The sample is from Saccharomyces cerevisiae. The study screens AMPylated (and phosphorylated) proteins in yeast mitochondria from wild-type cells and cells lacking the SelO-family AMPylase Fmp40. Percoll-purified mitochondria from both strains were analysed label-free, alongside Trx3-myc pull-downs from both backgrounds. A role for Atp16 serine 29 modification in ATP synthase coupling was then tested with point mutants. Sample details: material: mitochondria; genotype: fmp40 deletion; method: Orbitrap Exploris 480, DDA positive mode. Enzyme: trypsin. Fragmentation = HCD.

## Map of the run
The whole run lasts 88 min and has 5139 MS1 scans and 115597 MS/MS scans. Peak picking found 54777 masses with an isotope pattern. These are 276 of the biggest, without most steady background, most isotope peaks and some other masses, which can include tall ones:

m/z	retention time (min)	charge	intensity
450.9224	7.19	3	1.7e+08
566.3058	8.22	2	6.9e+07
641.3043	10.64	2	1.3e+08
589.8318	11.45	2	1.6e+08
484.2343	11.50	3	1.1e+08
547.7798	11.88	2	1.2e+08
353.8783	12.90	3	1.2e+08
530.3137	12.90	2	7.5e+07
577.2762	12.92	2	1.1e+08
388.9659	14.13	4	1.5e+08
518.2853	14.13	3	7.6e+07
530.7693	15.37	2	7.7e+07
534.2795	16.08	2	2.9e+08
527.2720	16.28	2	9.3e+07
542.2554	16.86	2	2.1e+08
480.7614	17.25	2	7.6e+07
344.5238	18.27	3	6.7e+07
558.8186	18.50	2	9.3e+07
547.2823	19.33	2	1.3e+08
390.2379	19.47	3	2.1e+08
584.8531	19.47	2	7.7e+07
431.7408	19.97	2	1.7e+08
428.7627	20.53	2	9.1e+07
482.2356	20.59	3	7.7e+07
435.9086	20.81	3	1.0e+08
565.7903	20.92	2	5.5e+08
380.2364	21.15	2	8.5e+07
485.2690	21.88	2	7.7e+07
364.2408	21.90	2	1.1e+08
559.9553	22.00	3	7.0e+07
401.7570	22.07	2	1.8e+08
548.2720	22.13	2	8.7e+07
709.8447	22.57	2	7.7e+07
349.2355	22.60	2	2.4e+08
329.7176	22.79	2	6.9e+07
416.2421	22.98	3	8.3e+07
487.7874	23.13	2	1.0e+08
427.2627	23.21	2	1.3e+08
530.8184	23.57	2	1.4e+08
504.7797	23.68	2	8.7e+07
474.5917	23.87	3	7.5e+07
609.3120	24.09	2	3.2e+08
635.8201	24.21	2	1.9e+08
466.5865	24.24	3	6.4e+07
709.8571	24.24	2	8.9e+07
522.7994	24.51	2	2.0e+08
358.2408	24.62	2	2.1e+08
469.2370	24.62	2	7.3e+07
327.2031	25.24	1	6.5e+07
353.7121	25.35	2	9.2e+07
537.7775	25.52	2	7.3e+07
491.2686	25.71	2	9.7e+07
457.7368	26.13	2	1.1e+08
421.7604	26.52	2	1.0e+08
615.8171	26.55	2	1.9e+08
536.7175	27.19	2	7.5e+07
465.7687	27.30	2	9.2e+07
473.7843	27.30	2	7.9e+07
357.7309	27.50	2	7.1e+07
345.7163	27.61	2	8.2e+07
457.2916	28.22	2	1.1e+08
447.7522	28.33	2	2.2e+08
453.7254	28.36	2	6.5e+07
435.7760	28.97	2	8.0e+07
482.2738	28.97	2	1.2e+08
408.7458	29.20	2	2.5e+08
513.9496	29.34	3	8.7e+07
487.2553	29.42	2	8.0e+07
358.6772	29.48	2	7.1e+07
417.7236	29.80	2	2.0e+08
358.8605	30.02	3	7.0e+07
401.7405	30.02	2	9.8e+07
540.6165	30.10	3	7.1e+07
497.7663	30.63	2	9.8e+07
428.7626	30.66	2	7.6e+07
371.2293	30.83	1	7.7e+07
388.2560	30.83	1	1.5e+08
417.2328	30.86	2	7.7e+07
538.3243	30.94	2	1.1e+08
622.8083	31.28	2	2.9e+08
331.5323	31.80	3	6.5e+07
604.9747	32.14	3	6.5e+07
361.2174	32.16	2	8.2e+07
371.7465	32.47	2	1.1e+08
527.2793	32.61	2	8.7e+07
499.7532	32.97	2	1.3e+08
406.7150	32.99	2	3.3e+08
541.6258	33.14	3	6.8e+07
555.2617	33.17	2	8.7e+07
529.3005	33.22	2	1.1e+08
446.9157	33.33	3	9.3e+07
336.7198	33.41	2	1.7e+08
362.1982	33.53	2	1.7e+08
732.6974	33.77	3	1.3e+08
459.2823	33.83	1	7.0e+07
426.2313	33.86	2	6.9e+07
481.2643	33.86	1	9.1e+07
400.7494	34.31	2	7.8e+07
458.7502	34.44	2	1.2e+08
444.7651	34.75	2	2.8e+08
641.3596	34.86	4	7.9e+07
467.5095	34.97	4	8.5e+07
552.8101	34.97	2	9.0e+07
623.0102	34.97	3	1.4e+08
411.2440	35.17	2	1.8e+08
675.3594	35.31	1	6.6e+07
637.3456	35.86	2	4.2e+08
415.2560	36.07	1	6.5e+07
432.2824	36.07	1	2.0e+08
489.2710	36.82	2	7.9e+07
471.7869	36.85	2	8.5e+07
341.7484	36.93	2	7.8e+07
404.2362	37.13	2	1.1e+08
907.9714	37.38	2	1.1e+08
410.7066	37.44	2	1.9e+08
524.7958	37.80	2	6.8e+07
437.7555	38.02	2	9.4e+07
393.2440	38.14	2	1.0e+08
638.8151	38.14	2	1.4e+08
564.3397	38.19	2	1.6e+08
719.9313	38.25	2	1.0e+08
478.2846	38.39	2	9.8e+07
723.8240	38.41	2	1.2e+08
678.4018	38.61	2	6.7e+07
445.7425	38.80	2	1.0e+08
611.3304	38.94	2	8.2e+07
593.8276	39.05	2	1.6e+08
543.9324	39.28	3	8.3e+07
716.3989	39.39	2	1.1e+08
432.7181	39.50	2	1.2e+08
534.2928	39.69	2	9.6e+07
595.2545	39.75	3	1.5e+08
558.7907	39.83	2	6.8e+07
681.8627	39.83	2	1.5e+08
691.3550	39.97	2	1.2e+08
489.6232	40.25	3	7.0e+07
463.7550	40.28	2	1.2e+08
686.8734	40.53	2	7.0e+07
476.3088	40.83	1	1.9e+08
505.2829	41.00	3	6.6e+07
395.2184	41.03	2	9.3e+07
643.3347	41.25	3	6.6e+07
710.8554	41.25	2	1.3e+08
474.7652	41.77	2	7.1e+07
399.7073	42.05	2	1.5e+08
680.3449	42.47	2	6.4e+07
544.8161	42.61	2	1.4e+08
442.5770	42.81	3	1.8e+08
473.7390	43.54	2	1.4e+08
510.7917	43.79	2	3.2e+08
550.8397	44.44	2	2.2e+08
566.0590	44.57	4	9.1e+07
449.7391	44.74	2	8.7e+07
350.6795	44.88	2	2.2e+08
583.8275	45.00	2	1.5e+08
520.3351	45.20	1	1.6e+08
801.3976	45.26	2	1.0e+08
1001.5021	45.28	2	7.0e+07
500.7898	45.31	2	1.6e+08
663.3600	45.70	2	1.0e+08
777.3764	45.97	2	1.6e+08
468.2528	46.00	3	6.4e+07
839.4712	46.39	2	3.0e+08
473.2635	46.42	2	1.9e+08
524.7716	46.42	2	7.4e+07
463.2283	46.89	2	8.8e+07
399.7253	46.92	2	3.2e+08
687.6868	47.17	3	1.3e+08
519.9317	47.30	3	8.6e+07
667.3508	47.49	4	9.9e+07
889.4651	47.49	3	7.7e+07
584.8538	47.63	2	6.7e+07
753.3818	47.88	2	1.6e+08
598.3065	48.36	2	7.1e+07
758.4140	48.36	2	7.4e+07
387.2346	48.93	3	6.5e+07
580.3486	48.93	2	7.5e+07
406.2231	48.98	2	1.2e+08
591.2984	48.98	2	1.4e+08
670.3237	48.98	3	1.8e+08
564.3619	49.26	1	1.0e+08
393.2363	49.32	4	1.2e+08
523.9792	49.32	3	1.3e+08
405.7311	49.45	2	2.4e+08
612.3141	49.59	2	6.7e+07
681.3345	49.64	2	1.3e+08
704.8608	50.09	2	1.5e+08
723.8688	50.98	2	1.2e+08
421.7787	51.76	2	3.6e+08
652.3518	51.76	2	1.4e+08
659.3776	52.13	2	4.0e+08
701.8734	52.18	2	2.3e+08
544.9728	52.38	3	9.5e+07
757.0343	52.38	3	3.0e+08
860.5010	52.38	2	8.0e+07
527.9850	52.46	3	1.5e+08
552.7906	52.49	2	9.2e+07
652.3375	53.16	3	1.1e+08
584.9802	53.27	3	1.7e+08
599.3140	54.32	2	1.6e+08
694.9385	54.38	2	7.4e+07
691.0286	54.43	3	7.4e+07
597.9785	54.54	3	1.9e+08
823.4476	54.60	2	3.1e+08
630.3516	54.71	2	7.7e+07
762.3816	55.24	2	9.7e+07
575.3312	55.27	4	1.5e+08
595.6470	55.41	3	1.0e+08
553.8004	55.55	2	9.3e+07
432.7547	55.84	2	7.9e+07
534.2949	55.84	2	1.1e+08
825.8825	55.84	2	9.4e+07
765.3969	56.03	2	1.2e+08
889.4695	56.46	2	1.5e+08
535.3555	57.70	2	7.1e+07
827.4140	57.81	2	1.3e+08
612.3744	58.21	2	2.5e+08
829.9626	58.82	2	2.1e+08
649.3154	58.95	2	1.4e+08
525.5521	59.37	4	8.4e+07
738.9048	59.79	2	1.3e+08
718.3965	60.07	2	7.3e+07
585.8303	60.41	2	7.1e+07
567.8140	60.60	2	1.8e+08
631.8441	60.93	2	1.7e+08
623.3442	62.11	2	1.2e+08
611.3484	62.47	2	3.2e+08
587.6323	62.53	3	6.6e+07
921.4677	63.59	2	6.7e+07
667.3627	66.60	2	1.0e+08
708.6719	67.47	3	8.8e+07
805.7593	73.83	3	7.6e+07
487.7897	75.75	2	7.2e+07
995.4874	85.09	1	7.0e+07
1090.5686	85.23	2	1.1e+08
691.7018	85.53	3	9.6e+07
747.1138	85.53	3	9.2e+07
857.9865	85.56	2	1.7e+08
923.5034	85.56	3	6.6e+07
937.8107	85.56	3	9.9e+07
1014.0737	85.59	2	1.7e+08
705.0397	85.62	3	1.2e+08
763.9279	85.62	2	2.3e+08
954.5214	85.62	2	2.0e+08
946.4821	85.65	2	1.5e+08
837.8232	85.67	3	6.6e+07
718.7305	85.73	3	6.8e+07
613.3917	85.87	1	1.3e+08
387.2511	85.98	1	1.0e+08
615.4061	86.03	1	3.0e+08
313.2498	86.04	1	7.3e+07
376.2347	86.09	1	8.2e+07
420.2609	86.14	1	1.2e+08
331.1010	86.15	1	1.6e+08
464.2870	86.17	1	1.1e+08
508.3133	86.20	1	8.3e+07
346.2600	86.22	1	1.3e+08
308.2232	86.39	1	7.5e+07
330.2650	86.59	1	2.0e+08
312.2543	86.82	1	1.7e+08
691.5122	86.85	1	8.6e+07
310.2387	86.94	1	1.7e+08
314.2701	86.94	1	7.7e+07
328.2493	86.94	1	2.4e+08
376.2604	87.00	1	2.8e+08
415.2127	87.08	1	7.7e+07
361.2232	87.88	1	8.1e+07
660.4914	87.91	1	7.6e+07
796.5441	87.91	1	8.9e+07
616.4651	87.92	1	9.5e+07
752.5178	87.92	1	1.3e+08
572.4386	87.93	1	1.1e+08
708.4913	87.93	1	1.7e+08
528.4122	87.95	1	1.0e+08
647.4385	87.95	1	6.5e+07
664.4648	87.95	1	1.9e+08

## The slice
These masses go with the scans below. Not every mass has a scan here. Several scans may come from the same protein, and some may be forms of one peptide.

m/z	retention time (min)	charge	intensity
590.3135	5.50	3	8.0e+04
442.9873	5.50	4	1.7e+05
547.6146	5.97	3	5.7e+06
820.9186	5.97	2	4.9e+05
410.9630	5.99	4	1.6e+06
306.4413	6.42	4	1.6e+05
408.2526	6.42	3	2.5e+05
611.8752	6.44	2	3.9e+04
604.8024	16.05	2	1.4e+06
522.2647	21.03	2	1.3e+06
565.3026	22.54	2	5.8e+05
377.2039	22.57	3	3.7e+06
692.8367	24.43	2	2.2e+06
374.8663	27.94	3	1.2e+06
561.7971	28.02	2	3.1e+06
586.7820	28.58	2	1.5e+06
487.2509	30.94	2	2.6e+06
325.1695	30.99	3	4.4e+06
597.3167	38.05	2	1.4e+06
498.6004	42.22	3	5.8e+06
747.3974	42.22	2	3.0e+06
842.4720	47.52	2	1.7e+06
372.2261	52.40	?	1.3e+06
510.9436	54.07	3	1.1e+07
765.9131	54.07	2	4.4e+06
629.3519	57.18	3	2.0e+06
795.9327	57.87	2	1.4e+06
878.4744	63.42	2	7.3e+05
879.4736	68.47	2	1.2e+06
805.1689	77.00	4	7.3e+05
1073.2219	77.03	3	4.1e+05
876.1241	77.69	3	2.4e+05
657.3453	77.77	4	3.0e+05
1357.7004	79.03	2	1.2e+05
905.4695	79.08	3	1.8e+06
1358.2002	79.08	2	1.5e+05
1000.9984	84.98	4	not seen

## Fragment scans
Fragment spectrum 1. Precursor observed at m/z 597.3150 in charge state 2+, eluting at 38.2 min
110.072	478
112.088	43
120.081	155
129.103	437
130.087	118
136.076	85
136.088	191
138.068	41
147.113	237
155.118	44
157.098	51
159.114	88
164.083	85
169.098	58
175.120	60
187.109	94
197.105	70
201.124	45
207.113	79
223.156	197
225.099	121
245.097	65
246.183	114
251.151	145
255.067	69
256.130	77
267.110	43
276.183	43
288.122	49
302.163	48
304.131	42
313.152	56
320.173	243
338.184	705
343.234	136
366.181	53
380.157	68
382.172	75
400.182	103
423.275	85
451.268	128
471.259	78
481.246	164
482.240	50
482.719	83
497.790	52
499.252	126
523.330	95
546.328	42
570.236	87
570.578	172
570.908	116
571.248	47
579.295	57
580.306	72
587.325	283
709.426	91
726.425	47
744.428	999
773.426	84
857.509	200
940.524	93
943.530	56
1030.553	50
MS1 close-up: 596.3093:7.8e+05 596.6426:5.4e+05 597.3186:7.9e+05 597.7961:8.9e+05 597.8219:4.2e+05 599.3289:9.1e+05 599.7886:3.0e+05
Top candidate: VSSFSVPM(+15.99)PVK (90%)
Identified fragments: 120.081 [immonium F], 129.103 [y1-18], 130.087 [y1-17], 147.113 [y1], 159.114 [a2], 169.098 [b2-18], 187.109 [b2], 246.183 [y2], 256.130 [b3-18], 343.234 [y3], 523.330 [y5-64], 587.325 [y5], 709.426 [y7-64], 773.426 [y7], 943.530 [y9-64]

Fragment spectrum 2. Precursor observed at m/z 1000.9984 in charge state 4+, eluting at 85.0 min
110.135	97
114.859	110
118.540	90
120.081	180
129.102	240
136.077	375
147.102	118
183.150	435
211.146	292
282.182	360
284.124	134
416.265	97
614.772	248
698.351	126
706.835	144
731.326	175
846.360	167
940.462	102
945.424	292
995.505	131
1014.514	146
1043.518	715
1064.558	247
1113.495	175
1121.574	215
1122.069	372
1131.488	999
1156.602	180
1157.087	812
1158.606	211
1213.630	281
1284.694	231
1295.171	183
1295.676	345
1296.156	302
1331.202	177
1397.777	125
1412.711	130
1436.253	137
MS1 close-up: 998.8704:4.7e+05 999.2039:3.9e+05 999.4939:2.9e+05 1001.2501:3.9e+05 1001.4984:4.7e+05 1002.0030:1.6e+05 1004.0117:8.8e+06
Top candidate: DEGSKDVDVGEPIAYIADVDDDLATIKLPQEANTANAK (90%)
Identified fragments: 129.102 [y1-18], 136.077 [immonium Y], 183.150 [int PI-28], 211.146 [int PI], 282.182 [int PIA], 284.124 [int GEP], 614.772 [b12(2+)], 706.835 [b14(2+)], 731.326 [b7], 846.360 [b8], 945.424 [b9], 1014.514 [y19(2+)], 1043.518 [y10], 1121.574 [y21(2+)], 1122.069 [y21(2+) M+1], 1131.488 [b11], 1156.602 [y11], 1157.087 [y22(2+)], 1213.630 [y23(2+)], 1284.694 [y12], 1295.171 [y24(2+)], 1295.676 [y24(2+) M+1], 1397.777 [y13]

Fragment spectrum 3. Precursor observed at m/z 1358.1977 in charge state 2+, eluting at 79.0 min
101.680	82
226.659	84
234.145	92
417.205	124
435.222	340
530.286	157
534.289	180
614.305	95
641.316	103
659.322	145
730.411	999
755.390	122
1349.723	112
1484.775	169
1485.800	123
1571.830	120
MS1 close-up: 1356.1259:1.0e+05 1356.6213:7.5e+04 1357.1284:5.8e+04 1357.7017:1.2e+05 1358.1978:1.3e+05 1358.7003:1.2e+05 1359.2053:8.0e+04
Top candidate: SSLEIELEELSPEKDWVPVVSNSK selected as M+1 (90%)
Identified fragments: 234.145 [y2], 417.205 [b4], 435.222 [y4], 530.286 [b5], 534.289 [y5], 641.316 [b6-18], 659.322 [b6], 730.411 [y7], 1484.775 [y13], 1571.830 [y14]

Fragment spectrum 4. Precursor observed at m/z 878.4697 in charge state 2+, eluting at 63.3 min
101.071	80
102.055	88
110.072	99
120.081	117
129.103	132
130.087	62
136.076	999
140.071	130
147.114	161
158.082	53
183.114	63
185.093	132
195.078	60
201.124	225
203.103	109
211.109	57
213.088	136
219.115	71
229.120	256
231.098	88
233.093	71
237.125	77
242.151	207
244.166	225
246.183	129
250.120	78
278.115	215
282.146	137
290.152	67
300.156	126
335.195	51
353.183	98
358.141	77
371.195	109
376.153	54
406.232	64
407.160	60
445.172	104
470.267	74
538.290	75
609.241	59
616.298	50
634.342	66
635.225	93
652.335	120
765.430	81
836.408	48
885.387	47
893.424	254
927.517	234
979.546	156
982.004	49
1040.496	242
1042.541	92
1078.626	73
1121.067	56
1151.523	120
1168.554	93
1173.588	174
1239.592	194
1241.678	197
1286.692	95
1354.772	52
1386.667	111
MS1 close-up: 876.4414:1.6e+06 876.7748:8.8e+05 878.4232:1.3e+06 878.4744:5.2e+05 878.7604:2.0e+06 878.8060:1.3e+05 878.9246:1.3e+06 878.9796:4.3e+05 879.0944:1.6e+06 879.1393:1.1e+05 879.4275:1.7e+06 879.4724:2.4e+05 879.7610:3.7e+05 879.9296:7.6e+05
Top candidate: EVIQIMDPEQEIALK (90%)
Identified fragments: 101.071 [immonium Q], 102.055 [a1], 129.103 [y1-18], 130.087 [y1-17], 147.114 [y1], 201.124 [a2], 211.109 [b2-18], 229.120 [b2], 470.267 [b4], 927.517 [y8], 1042.541 [y9], 1173.588 [y10], 1286.692 [y11]
Looks chimeric with: ETYNYNNNEHIYVTLLNYEVK, 3+, precursor 878.42. Ions: 231.098 [b2], 246.183 [y2], 538.290 [y4], 652.335 [y5], 979.546 [y8], 1078.626 [y9], 1241.678 [y10], 1354.772 [y11]

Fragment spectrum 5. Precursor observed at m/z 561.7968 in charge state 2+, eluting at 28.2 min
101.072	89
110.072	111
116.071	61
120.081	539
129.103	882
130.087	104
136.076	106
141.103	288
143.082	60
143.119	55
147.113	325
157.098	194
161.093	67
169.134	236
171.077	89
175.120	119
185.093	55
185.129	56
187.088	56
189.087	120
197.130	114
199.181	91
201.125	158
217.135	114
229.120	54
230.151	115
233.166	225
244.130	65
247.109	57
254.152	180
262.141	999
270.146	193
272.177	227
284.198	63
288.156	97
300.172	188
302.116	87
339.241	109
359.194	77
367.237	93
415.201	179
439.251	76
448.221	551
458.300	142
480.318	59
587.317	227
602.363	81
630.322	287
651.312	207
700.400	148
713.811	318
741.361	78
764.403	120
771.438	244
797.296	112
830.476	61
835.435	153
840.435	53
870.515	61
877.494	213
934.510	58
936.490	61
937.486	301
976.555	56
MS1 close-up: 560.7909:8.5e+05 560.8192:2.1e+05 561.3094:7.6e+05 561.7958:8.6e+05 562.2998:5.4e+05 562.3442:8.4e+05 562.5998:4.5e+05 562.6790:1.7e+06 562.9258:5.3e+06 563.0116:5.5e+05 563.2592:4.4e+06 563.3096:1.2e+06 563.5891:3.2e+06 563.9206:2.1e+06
Top candidate: STVAISEIM(+15.99)R (90%)
Identified fragments: 161.093 [a2], 171.077 [b2-18], 175.120 [y1], 189.087 [b2], 270.146 [b3-18], 288.156 [b3], 359.194 [b4], 587.317 [y5-64], 651.312 [y5], 700.400 [y6-64], 764.403 [y6], 771.438 [y7-64], 835.435 [y7], 934.510 [y8]

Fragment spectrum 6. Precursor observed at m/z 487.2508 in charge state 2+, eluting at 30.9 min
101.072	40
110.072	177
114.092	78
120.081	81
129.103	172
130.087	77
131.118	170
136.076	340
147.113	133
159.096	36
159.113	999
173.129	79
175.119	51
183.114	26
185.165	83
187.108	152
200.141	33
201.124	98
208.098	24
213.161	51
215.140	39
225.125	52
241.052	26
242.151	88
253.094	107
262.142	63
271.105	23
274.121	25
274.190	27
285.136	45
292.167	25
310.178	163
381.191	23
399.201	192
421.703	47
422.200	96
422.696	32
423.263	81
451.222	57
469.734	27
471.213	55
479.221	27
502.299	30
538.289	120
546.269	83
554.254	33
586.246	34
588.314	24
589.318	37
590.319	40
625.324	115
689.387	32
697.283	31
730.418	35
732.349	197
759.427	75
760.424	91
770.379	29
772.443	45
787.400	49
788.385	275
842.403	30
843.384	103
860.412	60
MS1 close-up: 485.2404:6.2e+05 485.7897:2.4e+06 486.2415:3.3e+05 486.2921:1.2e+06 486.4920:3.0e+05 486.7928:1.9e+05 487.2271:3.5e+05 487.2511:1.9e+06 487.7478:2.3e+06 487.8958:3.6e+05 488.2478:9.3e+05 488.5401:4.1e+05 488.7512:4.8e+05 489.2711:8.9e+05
Top candidate: IQWFHDK (99%)
Identified fragments: 101.072 [immonium Q], 110.072 [immonium H], 120.081 [immonium F], 129.103 [y1-18], 130.087 [y1-17], 147.113 [y1], 225.125 [b2-17], 242.151 [b2], 262.142 [y2], 381.191 [y3-18], 399.201 [y3], 421.703 [y6-18(2+)], 471.213 [int WFH], 546.269 [y4], 586.246 [int WFHD], 732.349 [y5], 842.403 [y6-18], 843.384 [y6-17], 860.412 [y6]

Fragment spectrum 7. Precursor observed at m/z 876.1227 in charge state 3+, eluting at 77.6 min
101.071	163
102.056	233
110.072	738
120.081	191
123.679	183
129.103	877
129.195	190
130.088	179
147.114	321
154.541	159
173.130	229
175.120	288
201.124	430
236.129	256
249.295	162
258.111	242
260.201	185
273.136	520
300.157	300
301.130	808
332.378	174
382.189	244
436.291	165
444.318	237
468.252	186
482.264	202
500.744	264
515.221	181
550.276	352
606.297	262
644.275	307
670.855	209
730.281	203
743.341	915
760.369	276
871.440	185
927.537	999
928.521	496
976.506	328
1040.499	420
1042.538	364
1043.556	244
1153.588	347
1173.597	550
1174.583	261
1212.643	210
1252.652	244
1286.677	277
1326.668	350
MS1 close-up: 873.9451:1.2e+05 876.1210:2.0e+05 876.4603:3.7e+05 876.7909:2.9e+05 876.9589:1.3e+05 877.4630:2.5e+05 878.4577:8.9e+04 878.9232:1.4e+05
Against scan 4, the neutral mass is about 870.42 Da heavier. Recurring here: scan 4's y1, y8, y9, y10 and y11.
Top candidate: HYVDEVKEVIQIMDPEQEIALK (99%)
Identified fragments: 101.071 [immonium Q], 102.056 [immonium E], 110.072 [immonium H], 129.103 [y1-18], 130.088 [y1-17], 147.114 [y1], 258.111 [int EQ], 260.201 [y2], 273.136 [a2], 301.130 [b2], 382.189 [b3-18], 444.318 [y4], 500.744 [b8(2+)], 515.221 [b4], 550.276 [b9(2+)], 644.275 [b5], 670.855 [b11(2+)], 743.341 [b6], 871.440 [b7], 927.537 [y8], 1042.538 [y9], 1173.597 [y10], 1212.643 [b10], 1286.677 [y11]

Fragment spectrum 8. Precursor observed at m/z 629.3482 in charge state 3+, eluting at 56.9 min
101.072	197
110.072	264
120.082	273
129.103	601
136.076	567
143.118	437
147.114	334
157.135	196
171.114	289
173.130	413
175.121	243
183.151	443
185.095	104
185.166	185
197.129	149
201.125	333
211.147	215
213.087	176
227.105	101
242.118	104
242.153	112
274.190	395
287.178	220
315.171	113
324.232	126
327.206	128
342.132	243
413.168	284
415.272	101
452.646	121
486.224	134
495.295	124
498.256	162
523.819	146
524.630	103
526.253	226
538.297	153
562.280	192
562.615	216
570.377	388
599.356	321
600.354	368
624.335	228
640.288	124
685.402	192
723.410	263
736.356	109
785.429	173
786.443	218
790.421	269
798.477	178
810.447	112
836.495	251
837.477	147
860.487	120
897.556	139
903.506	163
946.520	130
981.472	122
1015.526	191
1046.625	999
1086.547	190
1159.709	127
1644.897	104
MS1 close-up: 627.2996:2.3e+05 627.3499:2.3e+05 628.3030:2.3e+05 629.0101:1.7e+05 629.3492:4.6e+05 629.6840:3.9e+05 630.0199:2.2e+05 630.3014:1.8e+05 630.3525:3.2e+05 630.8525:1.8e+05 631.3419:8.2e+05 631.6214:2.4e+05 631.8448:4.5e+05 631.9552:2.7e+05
Top candidate: LSNPDEALPILVEGYKK (99%)
Identified fragments: 129.103 [y1-18], 136.076 [immonium Y], 147.114 [y1], 173.130 [a2], 201.125 [b2], 287.178 [a3], 315.171 [b3], 324.232 [int LPI], 342.132 [int PDE], 413.168 [int PDEA], 495.295 [y4], 523.819 [y9(2+)], 524.630 [y14(3+)], 526.253 [int PDEAL], 624.335 [y5], 723.410 [y6], 786.443 [y14(2+)], 836.495 [y7], 1046.625 [y9], 1159.709 [y10]

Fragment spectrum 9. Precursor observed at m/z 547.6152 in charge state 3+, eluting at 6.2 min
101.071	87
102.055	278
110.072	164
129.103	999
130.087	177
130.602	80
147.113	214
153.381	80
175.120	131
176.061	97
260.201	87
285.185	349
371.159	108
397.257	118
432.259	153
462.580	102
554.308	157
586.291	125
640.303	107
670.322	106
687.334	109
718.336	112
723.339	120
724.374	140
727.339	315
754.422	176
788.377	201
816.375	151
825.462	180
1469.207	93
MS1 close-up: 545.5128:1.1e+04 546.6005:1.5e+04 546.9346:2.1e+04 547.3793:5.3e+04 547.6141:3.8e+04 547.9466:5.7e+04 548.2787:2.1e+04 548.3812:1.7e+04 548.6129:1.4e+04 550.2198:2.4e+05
Top candidate: KPSADSTEATQQHLK (99%)
Identified fragments: 101.071 [immonium Q], 102.055 [immonium E], 110.072 [immonium H], 129.103 [y1-18], 130.087 [y1-17], 130.602 [y2(2+)], 147.113 [y1], 260.201 [y2], 371.159 [int PSAD], 397.257 [y3], 586.291 [b6], 687.334 [b7], 754.422 [y6], 788.377 [a8], 816.375 [b8], 825.462 [y7]

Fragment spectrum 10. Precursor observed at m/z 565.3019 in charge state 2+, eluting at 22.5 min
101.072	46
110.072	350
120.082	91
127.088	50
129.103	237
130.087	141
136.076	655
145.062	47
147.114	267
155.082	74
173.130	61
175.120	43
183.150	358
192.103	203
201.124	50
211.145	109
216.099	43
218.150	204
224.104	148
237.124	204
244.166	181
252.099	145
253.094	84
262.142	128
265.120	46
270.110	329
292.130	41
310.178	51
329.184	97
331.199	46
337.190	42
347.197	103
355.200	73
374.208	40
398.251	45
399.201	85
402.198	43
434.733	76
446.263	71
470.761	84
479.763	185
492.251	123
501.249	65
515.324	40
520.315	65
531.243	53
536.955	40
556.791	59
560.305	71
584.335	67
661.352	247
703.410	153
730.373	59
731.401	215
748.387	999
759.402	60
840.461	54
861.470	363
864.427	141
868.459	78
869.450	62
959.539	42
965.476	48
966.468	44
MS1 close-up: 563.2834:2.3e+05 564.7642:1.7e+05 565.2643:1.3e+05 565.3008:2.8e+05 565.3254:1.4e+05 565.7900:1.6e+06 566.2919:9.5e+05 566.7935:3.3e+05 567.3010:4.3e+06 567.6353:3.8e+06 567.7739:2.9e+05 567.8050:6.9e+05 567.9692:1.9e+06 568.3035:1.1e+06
Against scan 6, this peptide measures about 156.10 Da heavier. Shared peaks include that scan's y1, y2 and y3. Shifted by that mass: scan 6's b2 to 398.251 (b3 here).
Top candidate: RIQWFHDK (99%)
Identified fragments: 101.072 [immonium Q], 110.072 [immonium H], 120.082 [immonium F], 129.103 [y1-18], 130.087 [y1-17], 147.114 [y1], 262.142 [y2], 265.120 [y4-17(2+)], 398.251 [b3], 399.201 [y3], 434.733 [b6(2+)], 492.251 [b7(2+)], 556.791 [parent-17(2+)], 584.335 [b4], 703.410 [a5], 731.401 [b5], 868.459 [b6], 965.476 [b7-18], 966.468 [b7-17]
Looks chimeric with: DGPLSTNVEAK, 2+, precursor 565.79. Ions: 218.150 [y2], 270.110 [b3], 446.263 [y4], 560.305 [y5], 661.352 [y6], 748.387 [y7], 861.470 [y8]

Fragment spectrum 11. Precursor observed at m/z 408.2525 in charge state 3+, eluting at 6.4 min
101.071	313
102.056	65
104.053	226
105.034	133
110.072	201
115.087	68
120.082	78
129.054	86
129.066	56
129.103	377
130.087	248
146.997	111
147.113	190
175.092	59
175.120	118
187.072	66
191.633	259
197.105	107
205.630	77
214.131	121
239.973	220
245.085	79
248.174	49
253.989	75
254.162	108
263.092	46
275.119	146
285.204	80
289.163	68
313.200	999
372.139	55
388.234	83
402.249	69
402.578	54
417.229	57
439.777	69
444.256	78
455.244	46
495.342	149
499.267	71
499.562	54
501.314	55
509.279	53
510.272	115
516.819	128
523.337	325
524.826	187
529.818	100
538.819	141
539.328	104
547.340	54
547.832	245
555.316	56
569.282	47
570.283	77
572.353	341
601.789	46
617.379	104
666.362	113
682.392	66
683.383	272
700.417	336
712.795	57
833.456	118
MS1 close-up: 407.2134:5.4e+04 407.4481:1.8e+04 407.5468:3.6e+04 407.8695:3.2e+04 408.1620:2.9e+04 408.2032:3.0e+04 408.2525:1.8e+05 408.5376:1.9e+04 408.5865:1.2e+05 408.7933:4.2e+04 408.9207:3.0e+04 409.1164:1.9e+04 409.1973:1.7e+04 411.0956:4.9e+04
Top candidate: GRVPLQARPTK (99%)
Identified fragments: 101.071 [immonium Q], 129.103 [y1-18], 130.087 [y1-17], 147.113 [y1], 197.105 [b2-17], 205.630 [b4(2+)], 214.131 [b2], 254.162 [int RP], 285.204 [a3], 313.200 [b3], 402.249 [parent-18(3+)], 402.578 [parent-17(3+)], 439.777 [b8(2+)], 495.342 [a5], 501.314 [y4], 523.337 [b5], 529.818 [b10-18(2+)], 538.819 [b10(2+)], 572.353 [y5], 682.392 [y6-18], 683.383 [y6-17], 700.417 [y6]

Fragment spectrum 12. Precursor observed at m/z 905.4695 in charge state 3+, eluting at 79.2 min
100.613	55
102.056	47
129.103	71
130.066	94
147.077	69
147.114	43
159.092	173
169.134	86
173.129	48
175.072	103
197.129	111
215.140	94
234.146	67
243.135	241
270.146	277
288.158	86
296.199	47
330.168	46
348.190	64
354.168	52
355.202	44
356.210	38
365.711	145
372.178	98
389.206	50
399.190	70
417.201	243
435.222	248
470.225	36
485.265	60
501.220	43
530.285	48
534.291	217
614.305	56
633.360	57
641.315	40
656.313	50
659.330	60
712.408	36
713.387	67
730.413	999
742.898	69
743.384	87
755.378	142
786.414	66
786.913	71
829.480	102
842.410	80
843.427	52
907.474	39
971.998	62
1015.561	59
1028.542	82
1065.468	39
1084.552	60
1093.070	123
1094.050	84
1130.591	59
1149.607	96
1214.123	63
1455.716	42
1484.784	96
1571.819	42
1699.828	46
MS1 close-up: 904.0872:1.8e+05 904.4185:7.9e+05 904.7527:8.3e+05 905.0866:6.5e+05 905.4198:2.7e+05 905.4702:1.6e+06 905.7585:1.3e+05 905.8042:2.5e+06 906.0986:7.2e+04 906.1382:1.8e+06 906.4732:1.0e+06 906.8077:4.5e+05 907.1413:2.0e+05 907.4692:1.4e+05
Top candidate: SSLEIELEELSPEKDWVPVVSNSK (99%)
Identified fragments: 102.056 [immonium E], 129.103 [y1-18], 147.077 [a2], 147.114 [y1], 159.092 [immonium W], 169.134 [int VP-28], 175.072 [b2], 197.129 [int VP], 215.140 [int LE-28], 234.146 [y2], 243.135 [int LE], 270.146 [b3-18], 288.158 [b3], 296.199 [int VPV], 330.168 [int SLE], 348.190 [y3], 354.168 [int EIE-18], 355.202 [int PEK], 365.711 [y7(2+)], 372.178 [int EIE], 389.206 [a4], 399.190 [b4-18], 417.201 [b4], 435.222 [y4], 470.225 [int PEKD], 485.265 [int LEIE], 501.220 [int ELEE], 530.285 [b5], 534.291 [y5], 633.360 [y6], 641.315 [b6-18], 659.330 [b6], 712.408 [y7-18], 713.387 [y7-17], 730.413 [y7], 742.898 [y13(2+)], 755.378 [int PEKDWV], 786.414 [y14(2+)], 786.913 [y14(2+) M+1], 829.480 [y8], 907.474 [y16(2+)], 971.998 [y17(2+)], 1015.561 [y9], 1028.542 [y18(2+)], 1084.552 [y19-17(2+)], 1093.070 [y19(2+)], 1130.591 [y10], 1149.607 [y20(2+)], 1214.123 [y21(2+)], 1484.784 [y13], 1571.819 [y14], 1699.828 [b15]

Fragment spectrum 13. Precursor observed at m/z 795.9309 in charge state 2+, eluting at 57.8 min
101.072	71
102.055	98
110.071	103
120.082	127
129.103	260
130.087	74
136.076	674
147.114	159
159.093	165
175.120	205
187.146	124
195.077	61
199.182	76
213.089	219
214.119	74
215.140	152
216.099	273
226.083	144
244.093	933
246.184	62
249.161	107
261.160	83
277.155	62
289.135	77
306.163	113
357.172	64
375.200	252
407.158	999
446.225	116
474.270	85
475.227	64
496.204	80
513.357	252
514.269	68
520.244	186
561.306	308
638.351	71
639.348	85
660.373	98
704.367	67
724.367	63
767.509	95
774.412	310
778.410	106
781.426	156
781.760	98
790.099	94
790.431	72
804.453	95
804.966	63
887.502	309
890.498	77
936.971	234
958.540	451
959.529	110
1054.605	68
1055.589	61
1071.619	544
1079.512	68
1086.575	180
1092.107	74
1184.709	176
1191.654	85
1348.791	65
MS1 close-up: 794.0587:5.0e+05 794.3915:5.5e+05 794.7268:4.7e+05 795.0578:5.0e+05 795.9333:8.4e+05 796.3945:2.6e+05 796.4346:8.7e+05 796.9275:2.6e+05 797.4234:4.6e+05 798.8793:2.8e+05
Top candidate: NEYILALNVSVNNK (99%)
Identified fragments: 102.055 [immonium E], 129.103 [y1-18], 130.087 [y1-17], 136.076 [immonium Y], 147.114 [y1], 214.119 [int NV], 216.099 [a2], 226.083 [b2-18], 244.093 [b2], 249.161 [int YI-28], 261.160 [y2], 277.155 [int YI], 375.200 [y3], 407.158 [b3], 474.270 [y4], 520.244 [b4], 561.306 [y5], 660.373 [y6], 704.367 [b6], 774.412 [y7], 887.502 [y8], 958.540 [y9], 1054.605 [y10-17], 1071.619 [y10], 1184.709 [y11]

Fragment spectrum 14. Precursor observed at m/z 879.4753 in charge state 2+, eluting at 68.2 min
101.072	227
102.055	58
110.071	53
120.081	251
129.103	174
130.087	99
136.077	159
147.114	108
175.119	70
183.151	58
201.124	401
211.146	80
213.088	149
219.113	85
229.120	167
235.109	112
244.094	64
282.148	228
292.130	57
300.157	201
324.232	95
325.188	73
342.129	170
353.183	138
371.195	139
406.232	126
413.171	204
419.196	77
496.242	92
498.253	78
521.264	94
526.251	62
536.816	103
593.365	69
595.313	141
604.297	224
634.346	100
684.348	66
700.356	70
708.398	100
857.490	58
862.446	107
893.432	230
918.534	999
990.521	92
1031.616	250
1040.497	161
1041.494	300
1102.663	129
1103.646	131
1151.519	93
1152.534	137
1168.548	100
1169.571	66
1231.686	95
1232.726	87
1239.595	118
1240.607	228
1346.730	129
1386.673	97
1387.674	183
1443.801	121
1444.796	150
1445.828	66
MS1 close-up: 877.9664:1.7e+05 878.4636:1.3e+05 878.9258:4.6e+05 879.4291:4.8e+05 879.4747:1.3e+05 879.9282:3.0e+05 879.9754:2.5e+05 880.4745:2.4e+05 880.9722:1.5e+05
Compared with scan 8, the neutral mass is about 128.09 Da lighter. Recurring here: that scan's b2 and y1. Shifted by that mass: scan 8's y5 to 496.242 (y4 here), y6 to 595.313 (y5 here), y7 to 708.398 (y6 here), y9 to 918.534 (y8 here), y10 to 1031.616 (y9 here).
Top candidate: LSNPDEALPILVEGYK (99%)
Identified fragments: 102.055 [immonium E], 129.103 [y1-18], 130.087 [y1-17], 136.077 [immonium Y], 147.114 [y1], 201.124 [b2], 324.232 [int LPI], 342.129 [int PDE], 413.171 [int PDEA], 496.242 [y4], 526.251 [int PDEAL], 595.313 [y5], 708.398 [y6], 918.534 [y8], 1031.616 [y9], 1102.663 [y10], 1231.686 [y11], 1346.730 [y12], 1443.801 [y13], 1444.796 [y13 M+1]

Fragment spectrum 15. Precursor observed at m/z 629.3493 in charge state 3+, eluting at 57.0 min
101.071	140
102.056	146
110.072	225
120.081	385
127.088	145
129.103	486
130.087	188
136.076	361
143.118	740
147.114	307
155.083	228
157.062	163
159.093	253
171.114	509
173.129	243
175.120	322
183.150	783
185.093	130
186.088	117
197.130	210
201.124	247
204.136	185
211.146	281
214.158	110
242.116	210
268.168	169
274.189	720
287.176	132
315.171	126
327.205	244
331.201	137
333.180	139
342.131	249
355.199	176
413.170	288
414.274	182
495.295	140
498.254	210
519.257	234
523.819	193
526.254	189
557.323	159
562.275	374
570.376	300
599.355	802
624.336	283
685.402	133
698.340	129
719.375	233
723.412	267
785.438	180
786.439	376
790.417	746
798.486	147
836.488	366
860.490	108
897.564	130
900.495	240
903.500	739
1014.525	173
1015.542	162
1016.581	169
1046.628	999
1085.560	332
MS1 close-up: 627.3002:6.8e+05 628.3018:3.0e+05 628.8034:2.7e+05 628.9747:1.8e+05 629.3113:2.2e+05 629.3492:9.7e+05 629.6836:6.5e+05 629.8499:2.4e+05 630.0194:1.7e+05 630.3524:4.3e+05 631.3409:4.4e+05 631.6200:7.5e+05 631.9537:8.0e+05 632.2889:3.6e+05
Same precursor as scan 8 and at about the same time. Recurring here: that scan's y1, y4, y5, y6, y7, y9, y9(2+) and y14(2+).
Top candidate: LSNPDEALPILVEGYKK (99%)
Identified fragments: 102.056 [immonium E], 129.103 [y1-18], 130.087 [y1-17], 136.076 [immonium Y], 147.114 [y1], 173.129 [a2], 201.124 [b2], 287.176 [a3], 315.171 [b3], 342.131 [int PDE], 413.170 [int PDEA], 495.295 [y4], 523.819 [y9(2+)], 526.254 [int PDEAL], 624.336 [y5], 723.412 [y6], 786.439 [y14(2+)], 836.488 [y7], 1046.628 [y9]

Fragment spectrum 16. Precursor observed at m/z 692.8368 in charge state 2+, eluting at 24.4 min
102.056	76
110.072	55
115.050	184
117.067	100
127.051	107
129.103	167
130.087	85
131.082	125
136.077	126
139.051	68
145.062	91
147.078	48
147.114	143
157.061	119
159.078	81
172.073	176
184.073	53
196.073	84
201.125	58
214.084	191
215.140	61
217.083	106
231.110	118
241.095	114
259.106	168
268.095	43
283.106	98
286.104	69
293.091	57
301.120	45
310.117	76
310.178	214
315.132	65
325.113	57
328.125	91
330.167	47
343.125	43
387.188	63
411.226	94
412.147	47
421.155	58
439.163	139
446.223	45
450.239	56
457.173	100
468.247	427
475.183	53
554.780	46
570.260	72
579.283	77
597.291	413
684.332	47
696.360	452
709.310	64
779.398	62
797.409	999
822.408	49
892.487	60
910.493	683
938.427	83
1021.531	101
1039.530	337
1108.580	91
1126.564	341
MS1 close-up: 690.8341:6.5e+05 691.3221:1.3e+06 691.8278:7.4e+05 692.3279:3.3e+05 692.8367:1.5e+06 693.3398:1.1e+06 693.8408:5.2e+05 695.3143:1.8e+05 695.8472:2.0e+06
Top candidate: GGGSSELTVEGTYK (99%)
Identified fragments: 102.056 [immonium E], 115.050 [b2], 117.067 [int GS-28], 127.051 [int GS-18], 129.103 [y1-18], 130.087 [y1-17], 131.082 [int GT-28], 136.077 [immonium Y], 145.062 [int GS], 147.114 [y1], 159.078 [int GT], 172.073 [b3], 201.125 [int TV], 215.140 [int LT], 217.083 [int SE], 231.110 [a4], 241.095 [b4-18], 259.106 [b4], 310.178 [y2], 328.125 [b5-18], 330.167 [int SEL], 387.188 [int TVEG], 411.226 [y3], 450.239 [y4-18], 457.173 [b6-18], 468.247 [y4], 475.183 [b6], 554.780 [y10-18(2+)], 570.260 [b7-18], 579.283 [y5-18], 597.291 [y5], 696.360 [y6], 779.398 [y7-18], 797.409 [y7], 892.487 [y8-18], 910.493 [y8], 1021.531 [y9-18], 1039.530 [y9], 1126.564 [y10]

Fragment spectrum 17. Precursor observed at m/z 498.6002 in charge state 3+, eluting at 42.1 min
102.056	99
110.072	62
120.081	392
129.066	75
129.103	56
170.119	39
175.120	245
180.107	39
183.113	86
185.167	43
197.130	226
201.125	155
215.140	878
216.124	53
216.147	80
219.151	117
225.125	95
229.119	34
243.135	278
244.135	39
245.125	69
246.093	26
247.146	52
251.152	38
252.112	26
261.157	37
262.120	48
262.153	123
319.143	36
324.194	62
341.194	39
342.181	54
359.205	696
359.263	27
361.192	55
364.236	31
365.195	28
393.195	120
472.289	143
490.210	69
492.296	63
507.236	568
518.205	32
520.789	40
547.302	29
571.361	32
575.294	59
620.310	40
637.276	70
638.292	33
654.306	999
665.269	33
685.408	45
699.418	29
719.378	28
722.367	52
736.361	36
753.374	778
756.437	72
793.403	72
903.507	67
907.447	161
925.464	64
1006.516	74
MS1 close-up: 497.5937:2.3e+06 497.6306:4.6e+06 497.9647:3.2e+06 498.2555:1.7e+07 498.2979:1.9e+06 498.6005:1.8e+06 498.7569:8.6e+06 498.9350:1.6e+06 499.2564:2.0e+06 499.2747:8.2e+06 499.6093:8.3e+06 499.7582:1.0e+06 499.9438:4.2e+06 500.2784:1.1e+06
Top candidate: LHLQPGEVLDMNK (90%)
Identified fragments: 102.056 [immonium E], 110.072 [immonium H], 129.103 [y1-18], 251.152 [b2], 261.157 [y2], 364.236 [b3], 492.296 [b4], 620.310 [y5], 719.378 [y6]
Looks chimeric with: EVLNHFANVIPSR, 3+, precursor 499.28. Ions: 175.120 [y1], 229.119 [b2], 262.153 [y2], 359.205 [y3], 472.289 [y4], 571.361 [y5], 685.408 [y6], 756.437 [y7], 903.507 [y8]

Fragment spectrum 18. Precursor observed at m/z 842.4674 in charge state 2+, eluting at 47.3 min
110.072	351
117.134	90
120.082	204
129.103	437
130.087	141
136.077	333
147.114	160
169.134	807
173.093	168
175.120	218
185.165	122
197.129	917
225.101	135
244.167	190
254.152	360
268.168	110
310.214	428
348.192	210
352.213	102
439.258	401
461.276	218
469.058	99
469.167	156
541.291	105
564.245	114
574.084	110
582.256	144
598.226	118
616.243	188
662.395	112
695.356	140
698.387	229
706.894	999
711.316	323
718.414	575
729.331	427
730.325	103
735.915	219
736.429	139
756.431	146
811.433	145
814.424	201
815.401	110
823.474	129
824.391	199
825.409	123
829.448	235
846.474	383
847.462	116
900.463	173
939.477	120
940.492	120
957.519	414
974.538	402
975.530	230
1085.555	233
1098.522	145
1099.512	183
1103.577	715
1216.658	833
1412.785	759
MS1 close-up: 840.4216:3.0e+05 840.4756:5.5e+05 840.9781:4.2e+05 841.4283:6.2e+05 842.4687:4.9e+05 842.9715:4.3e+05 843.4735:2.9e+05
Top candidate: none found

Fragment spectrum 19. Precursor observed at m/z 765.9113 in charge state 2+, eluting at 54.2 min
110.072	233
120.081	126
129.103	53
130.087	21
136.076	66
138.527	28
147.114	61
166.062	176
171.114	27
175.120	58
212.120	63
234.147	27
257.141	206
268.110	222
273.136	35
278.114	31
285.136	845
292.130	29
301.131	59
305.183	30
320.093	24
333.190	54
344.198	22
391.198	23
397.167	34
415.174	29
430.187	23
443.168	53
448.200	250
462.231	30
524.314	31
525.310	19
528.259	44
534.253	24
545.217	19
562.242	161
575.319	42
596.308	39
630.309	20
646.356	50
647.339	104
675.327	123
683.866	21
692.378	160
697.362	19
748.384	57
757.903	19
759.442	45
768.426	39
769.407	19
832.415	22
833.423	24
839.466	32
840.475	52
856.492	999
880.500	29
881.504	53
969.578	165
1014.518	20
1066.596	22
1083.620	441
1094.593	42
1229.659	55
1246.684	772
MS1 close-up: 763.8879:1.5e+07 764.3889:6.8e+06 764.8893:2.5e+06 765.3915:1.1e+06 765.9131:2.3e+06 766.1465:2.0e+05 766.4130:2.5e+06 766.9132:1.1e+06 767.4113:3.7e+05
Top candidate: FHYNLPIALEASR (99%)
Identified fragments: 110.072 [immonium H], 120.081 [immonium F], 136.076 [immonium Y], 175.120 [y1], 257.141 [a2], 273.136 [int HY-28], 278.114 [int YN], 285.136 [b2], 301.131 [int HY], 333.190 [y3], 391.198 [int YNL], 415.174 [int HYN], 430.187 [b3-18], 448.200 [b3], 462.231 [y4], 524.314 [int PIALE], 528.259 [int HYNL], 545.217 [b4-17], 562.242 [b4], 575.319 [y5], 646.356 [y6], 675.327 [b5], 683.866 [y12-17(2+)], 692.378 [y12(2+)], 759.442 [y7], 839.466 [y8-17], 856.492 [y8], 969.578 [y9], 1066.596 [y10-17], 1083.620 [y10], 1229.659 [y11-17], 1246.684 [y11]

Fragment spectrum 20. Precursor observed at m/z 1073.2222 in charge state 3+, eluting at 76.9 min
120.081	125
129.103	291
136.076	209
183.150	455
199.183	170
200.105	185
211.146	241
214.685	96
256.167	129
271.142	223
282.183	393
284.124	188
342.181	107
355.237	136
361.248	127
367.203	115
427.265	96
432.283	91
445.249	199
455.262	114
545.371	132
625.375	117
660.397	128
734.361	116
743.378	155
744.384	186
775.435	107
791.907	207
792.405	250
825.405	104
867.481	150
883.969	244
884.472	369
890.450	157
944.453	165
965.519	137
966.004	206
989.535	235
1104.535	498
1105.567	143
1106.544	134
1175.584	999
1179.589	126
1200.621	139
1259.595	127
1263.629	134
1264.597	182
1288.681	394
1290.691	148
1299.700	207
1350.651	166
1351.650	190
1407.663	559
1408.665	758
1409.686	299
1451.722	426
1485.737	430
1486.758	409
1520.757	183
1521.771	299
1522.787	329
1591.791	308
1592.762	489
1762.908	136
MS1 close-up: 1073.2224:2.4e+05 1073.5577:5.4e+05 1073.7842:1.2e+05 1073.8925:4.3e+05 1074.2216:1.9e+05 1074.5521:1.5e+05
Top candidate: ILKDEGSKDVDVGEPIAYIADVDDDLATIK (99%)
Identified fragments: 129.103 [y1-18], 136.076 [immonium Y], 199.183 [a2], 282.183 [int PIA], 284.124 [int GEP], 361.248 [y3], 432.283 [y4], 445.249 [int PIAY], 545.371 [y5], 660.397 [y6], 734.361 [b14-18(2+)], 743.378 [b14(2+)], 775.435 [y7], 791.907 [b15(2+)], 792.405 [b15(2+) M+1], 883.969 [b17(2+)], 884.472 [b17(2+) M+1], 890.450 [y8], 965.519 [b18(2+)], 989.535 [y9], 1104.535 [y10], 1106.544 [b21-17(2+)], 1175.584 [y11], 1200.621 [b11], 1288.681 [y12], 1299.700 [b12], 1451.722 [y13], 1485.737 [b14], 1522.787 [y14]

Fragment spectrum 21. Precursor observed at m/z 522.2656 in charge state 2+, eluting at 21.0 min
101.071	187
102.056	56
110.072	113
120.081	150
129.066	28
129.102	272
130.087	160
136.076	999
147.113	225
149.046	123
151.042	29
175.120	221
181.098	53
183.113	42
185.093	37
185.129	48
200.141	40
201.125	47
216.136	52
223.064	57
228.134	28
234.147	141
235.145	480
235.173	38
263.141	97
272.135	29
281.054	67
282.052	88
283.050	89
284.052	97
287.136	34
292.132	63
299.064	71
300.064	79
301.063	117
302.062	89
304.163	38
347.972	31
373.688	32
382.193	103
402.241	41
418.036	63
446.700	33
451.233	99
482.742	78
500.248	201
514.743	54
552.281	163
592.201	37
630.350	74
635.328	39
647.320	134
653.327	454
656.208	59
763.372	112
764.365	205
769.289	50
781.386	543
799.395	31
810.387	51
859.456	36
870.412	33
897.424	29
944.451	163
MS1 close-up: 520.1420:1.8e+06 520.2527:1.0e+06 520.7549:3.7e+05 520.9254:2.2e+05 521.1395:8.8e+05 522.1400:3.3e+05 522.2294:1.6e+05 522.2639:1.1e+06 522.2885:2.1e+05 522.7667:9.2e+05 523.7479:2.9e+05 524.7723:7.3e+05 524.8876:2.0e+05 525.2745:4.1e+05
Top candidate: RDIDFYSK (75%) or something unlisted (25%)
Identified fragments: 120.081 [immonium F], 129.102 [y1-18], 130.087 [y1-17], 136.076 [immonium Y], 147.113 [y1], 216.136 [y2-18], 234.147 [y2], 272.135 [b2], 500.248 [b4], 647.320 [b5], 810.387 [b6], 897.424 [b7]

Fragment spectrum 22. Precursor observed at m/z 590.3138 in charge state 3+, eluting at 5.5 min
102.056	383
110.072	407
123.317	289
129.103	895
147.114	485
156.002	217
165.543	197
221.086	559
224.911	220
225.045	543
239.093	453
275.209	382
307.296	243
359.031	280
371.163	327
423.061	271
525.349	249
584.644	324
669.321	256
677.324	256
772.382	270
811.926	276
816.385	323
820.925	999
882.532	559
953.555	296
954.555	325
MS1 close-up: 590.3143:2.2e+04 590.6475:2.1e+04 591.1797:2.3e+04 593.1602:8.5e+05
Compared with scan 9, this peptide measures about 128.10 Da heavier. Shared peaks include scan 9's b8 and y1. Moved by the same mass: scan 9's y3 to 525.349 (y4 here), y6 to 882.532 (y7 here), y7 to 953.555 (y8 here).
Top candidate: KPSADSTEATQQHLKK (90%)
Identified fragments: 102.056 [immonium E], 110.072 [immonium H], 129.103 [y1-18], 147.114 [y1], 275.209 [y2], 371.163 [int PSAD], 525.349 [y4], 584.644 [parent-17(3+)], 669.321 [b7-18], 772.382 [y14(2+)], 811.926 [b15(2+)], 816.385 [b8], 820.925 [y15(2+)], 882.532 [y7], 953.555 [y8], 954.555 [y8 M+1]

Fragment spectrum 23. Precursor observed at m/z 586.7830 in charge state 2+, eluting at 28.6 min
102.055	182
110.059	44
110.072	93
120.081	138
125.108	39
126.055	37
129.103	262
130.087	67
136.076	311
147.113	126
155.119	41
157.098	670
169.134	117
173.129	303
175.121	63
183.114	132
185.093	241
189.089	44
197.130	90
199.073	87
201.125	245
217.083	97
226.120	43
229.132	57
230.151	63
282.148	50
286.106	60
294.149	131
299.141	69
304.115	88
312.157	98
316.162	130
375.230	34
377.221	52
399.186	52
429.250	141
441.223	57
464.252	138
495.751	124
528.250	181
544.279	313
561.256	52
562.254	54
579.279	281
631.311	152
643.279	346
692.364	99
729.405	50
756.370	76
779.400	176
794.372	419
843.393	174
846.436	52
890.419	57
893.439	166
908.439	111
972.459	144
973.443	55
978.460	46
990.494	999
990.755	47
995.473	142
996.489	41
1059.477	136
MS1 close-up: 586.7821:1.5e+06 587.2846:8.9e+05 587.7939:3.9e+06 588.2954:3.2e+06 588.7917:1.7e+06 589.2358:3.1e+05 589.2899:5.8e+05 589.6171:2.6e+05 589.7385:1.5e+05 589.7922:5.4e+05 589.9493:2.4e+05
Top candidate: LSESLN(+0.98)SFM(+15.99)K (99%)
Identified fragments: 102.055 [immonium E], 120.081 [immonium F], 129.103 [y1-18], 130.087 [y1-17], 147.113 [y1], 173.129 [a2], 183.114 [b2-18], 201.125 [b2], 230.151 [y2-64], 286.106 [int SES-18], 294.149 [y2], 304.115 [int SES], 312.157 [b3-18], 377.221 [y3-64], 399.186 [b4-18], 441.223 [y3], 464.252 [y4-64], 528.250 [y4], 579.279 [y5-64], 643.279 [y5], 692.364 [y6-64], 756.370 [y6], 779.400 [y7-64], 843.393 [y7], 908.439 [y8-64], 972.459 [y8], 995.473 [y9-64], 1059.477 [y9]

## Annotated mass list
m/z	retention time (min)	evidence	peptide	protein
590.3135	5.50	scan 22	KPSADSTEATQQHLKK	PDX1
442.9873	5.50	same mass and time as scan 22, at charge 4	KPSADSTEATQQHLKK	PDX1
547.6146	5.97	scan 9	KPSADSTEATQQHLK	PDX1
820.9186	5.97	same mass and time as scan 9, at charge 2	KPSADSTEATQQHLK	PDX1
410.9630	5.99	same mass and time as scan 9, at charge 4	KPSADSTEATQQHLK	PDX1
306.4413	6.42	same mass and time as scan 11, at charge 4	GRVPLQARPTK	MRPL10
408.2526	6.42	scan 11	GRVPLQARPTK	MRPL10
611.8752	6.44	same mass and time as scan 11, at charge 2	GRVPLQARPTK	MRPL10
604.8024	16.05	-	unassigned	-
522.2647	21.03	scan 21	RDIDFYSK (uncertain)	MRPL10, if the peptide is right
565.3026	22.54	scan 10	RIQWFHDK	MRPL10
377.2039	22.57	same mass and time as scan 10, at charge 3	RIQWFHDK	MRPL10
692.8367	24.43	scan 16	GGGSSELTVEGTYK	SAM35
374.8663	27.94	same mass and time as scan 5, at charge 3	STVAISEIM(+15.99)R	SAM35
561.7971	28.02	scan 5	STVAISEIM(+15.99)R	SAM35
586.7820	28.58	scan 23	LSESLN(+0.98)SFM(+15.99)K	PDX1
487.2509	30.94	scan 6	IQWFHDK	MRPL10
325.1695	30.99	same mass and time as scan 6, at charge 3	IQWFHDK	MRPL10
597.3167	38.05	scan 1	VSSFSVPM(+15.99)PVK	SAM35
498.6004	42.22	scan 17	LHLQPGEVLDMNK	MRPL10
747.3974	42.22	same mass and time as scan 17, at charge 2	LHLQPGEVLDMNK	MRPL10
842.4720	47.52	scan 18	unassigned	-
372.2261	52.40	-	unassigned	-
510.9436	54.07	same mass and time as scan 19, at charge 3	FHYNLPIALEASR	MRPL10
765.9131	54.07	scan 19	FHYNLPIALEASR	MRPL10
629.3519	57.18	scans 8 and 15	LSNPDEALPILVEGYKK	SAM35
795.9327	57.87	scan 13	NEYILALNVSVNNK	PDX1
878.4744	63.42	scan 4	EVIQIMDPEQEIALK	NFU1
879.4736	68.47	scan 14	LSNPDEALPILVEGYK	SAM35
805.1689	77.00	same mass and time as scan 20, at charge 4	ILKDEGSKDVDVGEPIAYIADVDDDLATIK	PDX1
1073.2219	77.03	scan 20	ILKDEGSKDVDVGEPIAYIADVDDDLATIK	PDX1
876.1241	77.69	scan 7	HYVDEVKEVIQIMDPEQEIALK	NFU1
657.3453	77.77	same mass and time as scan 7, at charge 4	HYVDEVKEVIQIMDPEQEIALK	NFU1
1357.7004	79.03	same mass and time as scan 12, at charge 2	SSLEIELEELSPEKDWVPVVSNSK	MRPL10
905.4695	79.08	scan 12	SSLEIELEELSPEKDWVPVVSNSK	MRPL10
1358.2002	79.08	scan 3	SSLEIELEELSPEKDWVPVVSNSK selected as M+1	MRPL10
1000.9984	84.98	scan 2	DEGSKDVDVGEPIAYIADVDDDLATIKLPQEANTANAK	PDX1

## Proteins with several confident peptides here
- Scans 1, 5, 8, 14, 15 and 16: 5 peptides of Sorting assembly machinery 35 kDa subunit (SAM35, P14693). These scans cover residues 2-12, 48-61, 121-137 and 142-151 of its 329 residues.
- Scans 2, 9, 13, 20, 22 and 23: 6 peptides of Pyruvate dehydrogenase complex protein X component, mitochondrial (PDX1, P16451). These scans cover residues 89-129, 135-150, 281-290 and 375-388 of its 410 residues.
- Scans 3, 6, 10, 11, 12, 17 and 19: 6 peptides of Large ribosomal subunit protein uL15m (MRPL10, P36520). These scans cover residues 137-144, 147-159, 182-194, 234-244 and 290-313 of its 322 residues. Scan 21 may belong here too.
- Scans 4 and 7: 2 peptides of NifU-like protein, mitochondrial (NFU1, P32860). These scans cover residues 216-237 of its 256 residues.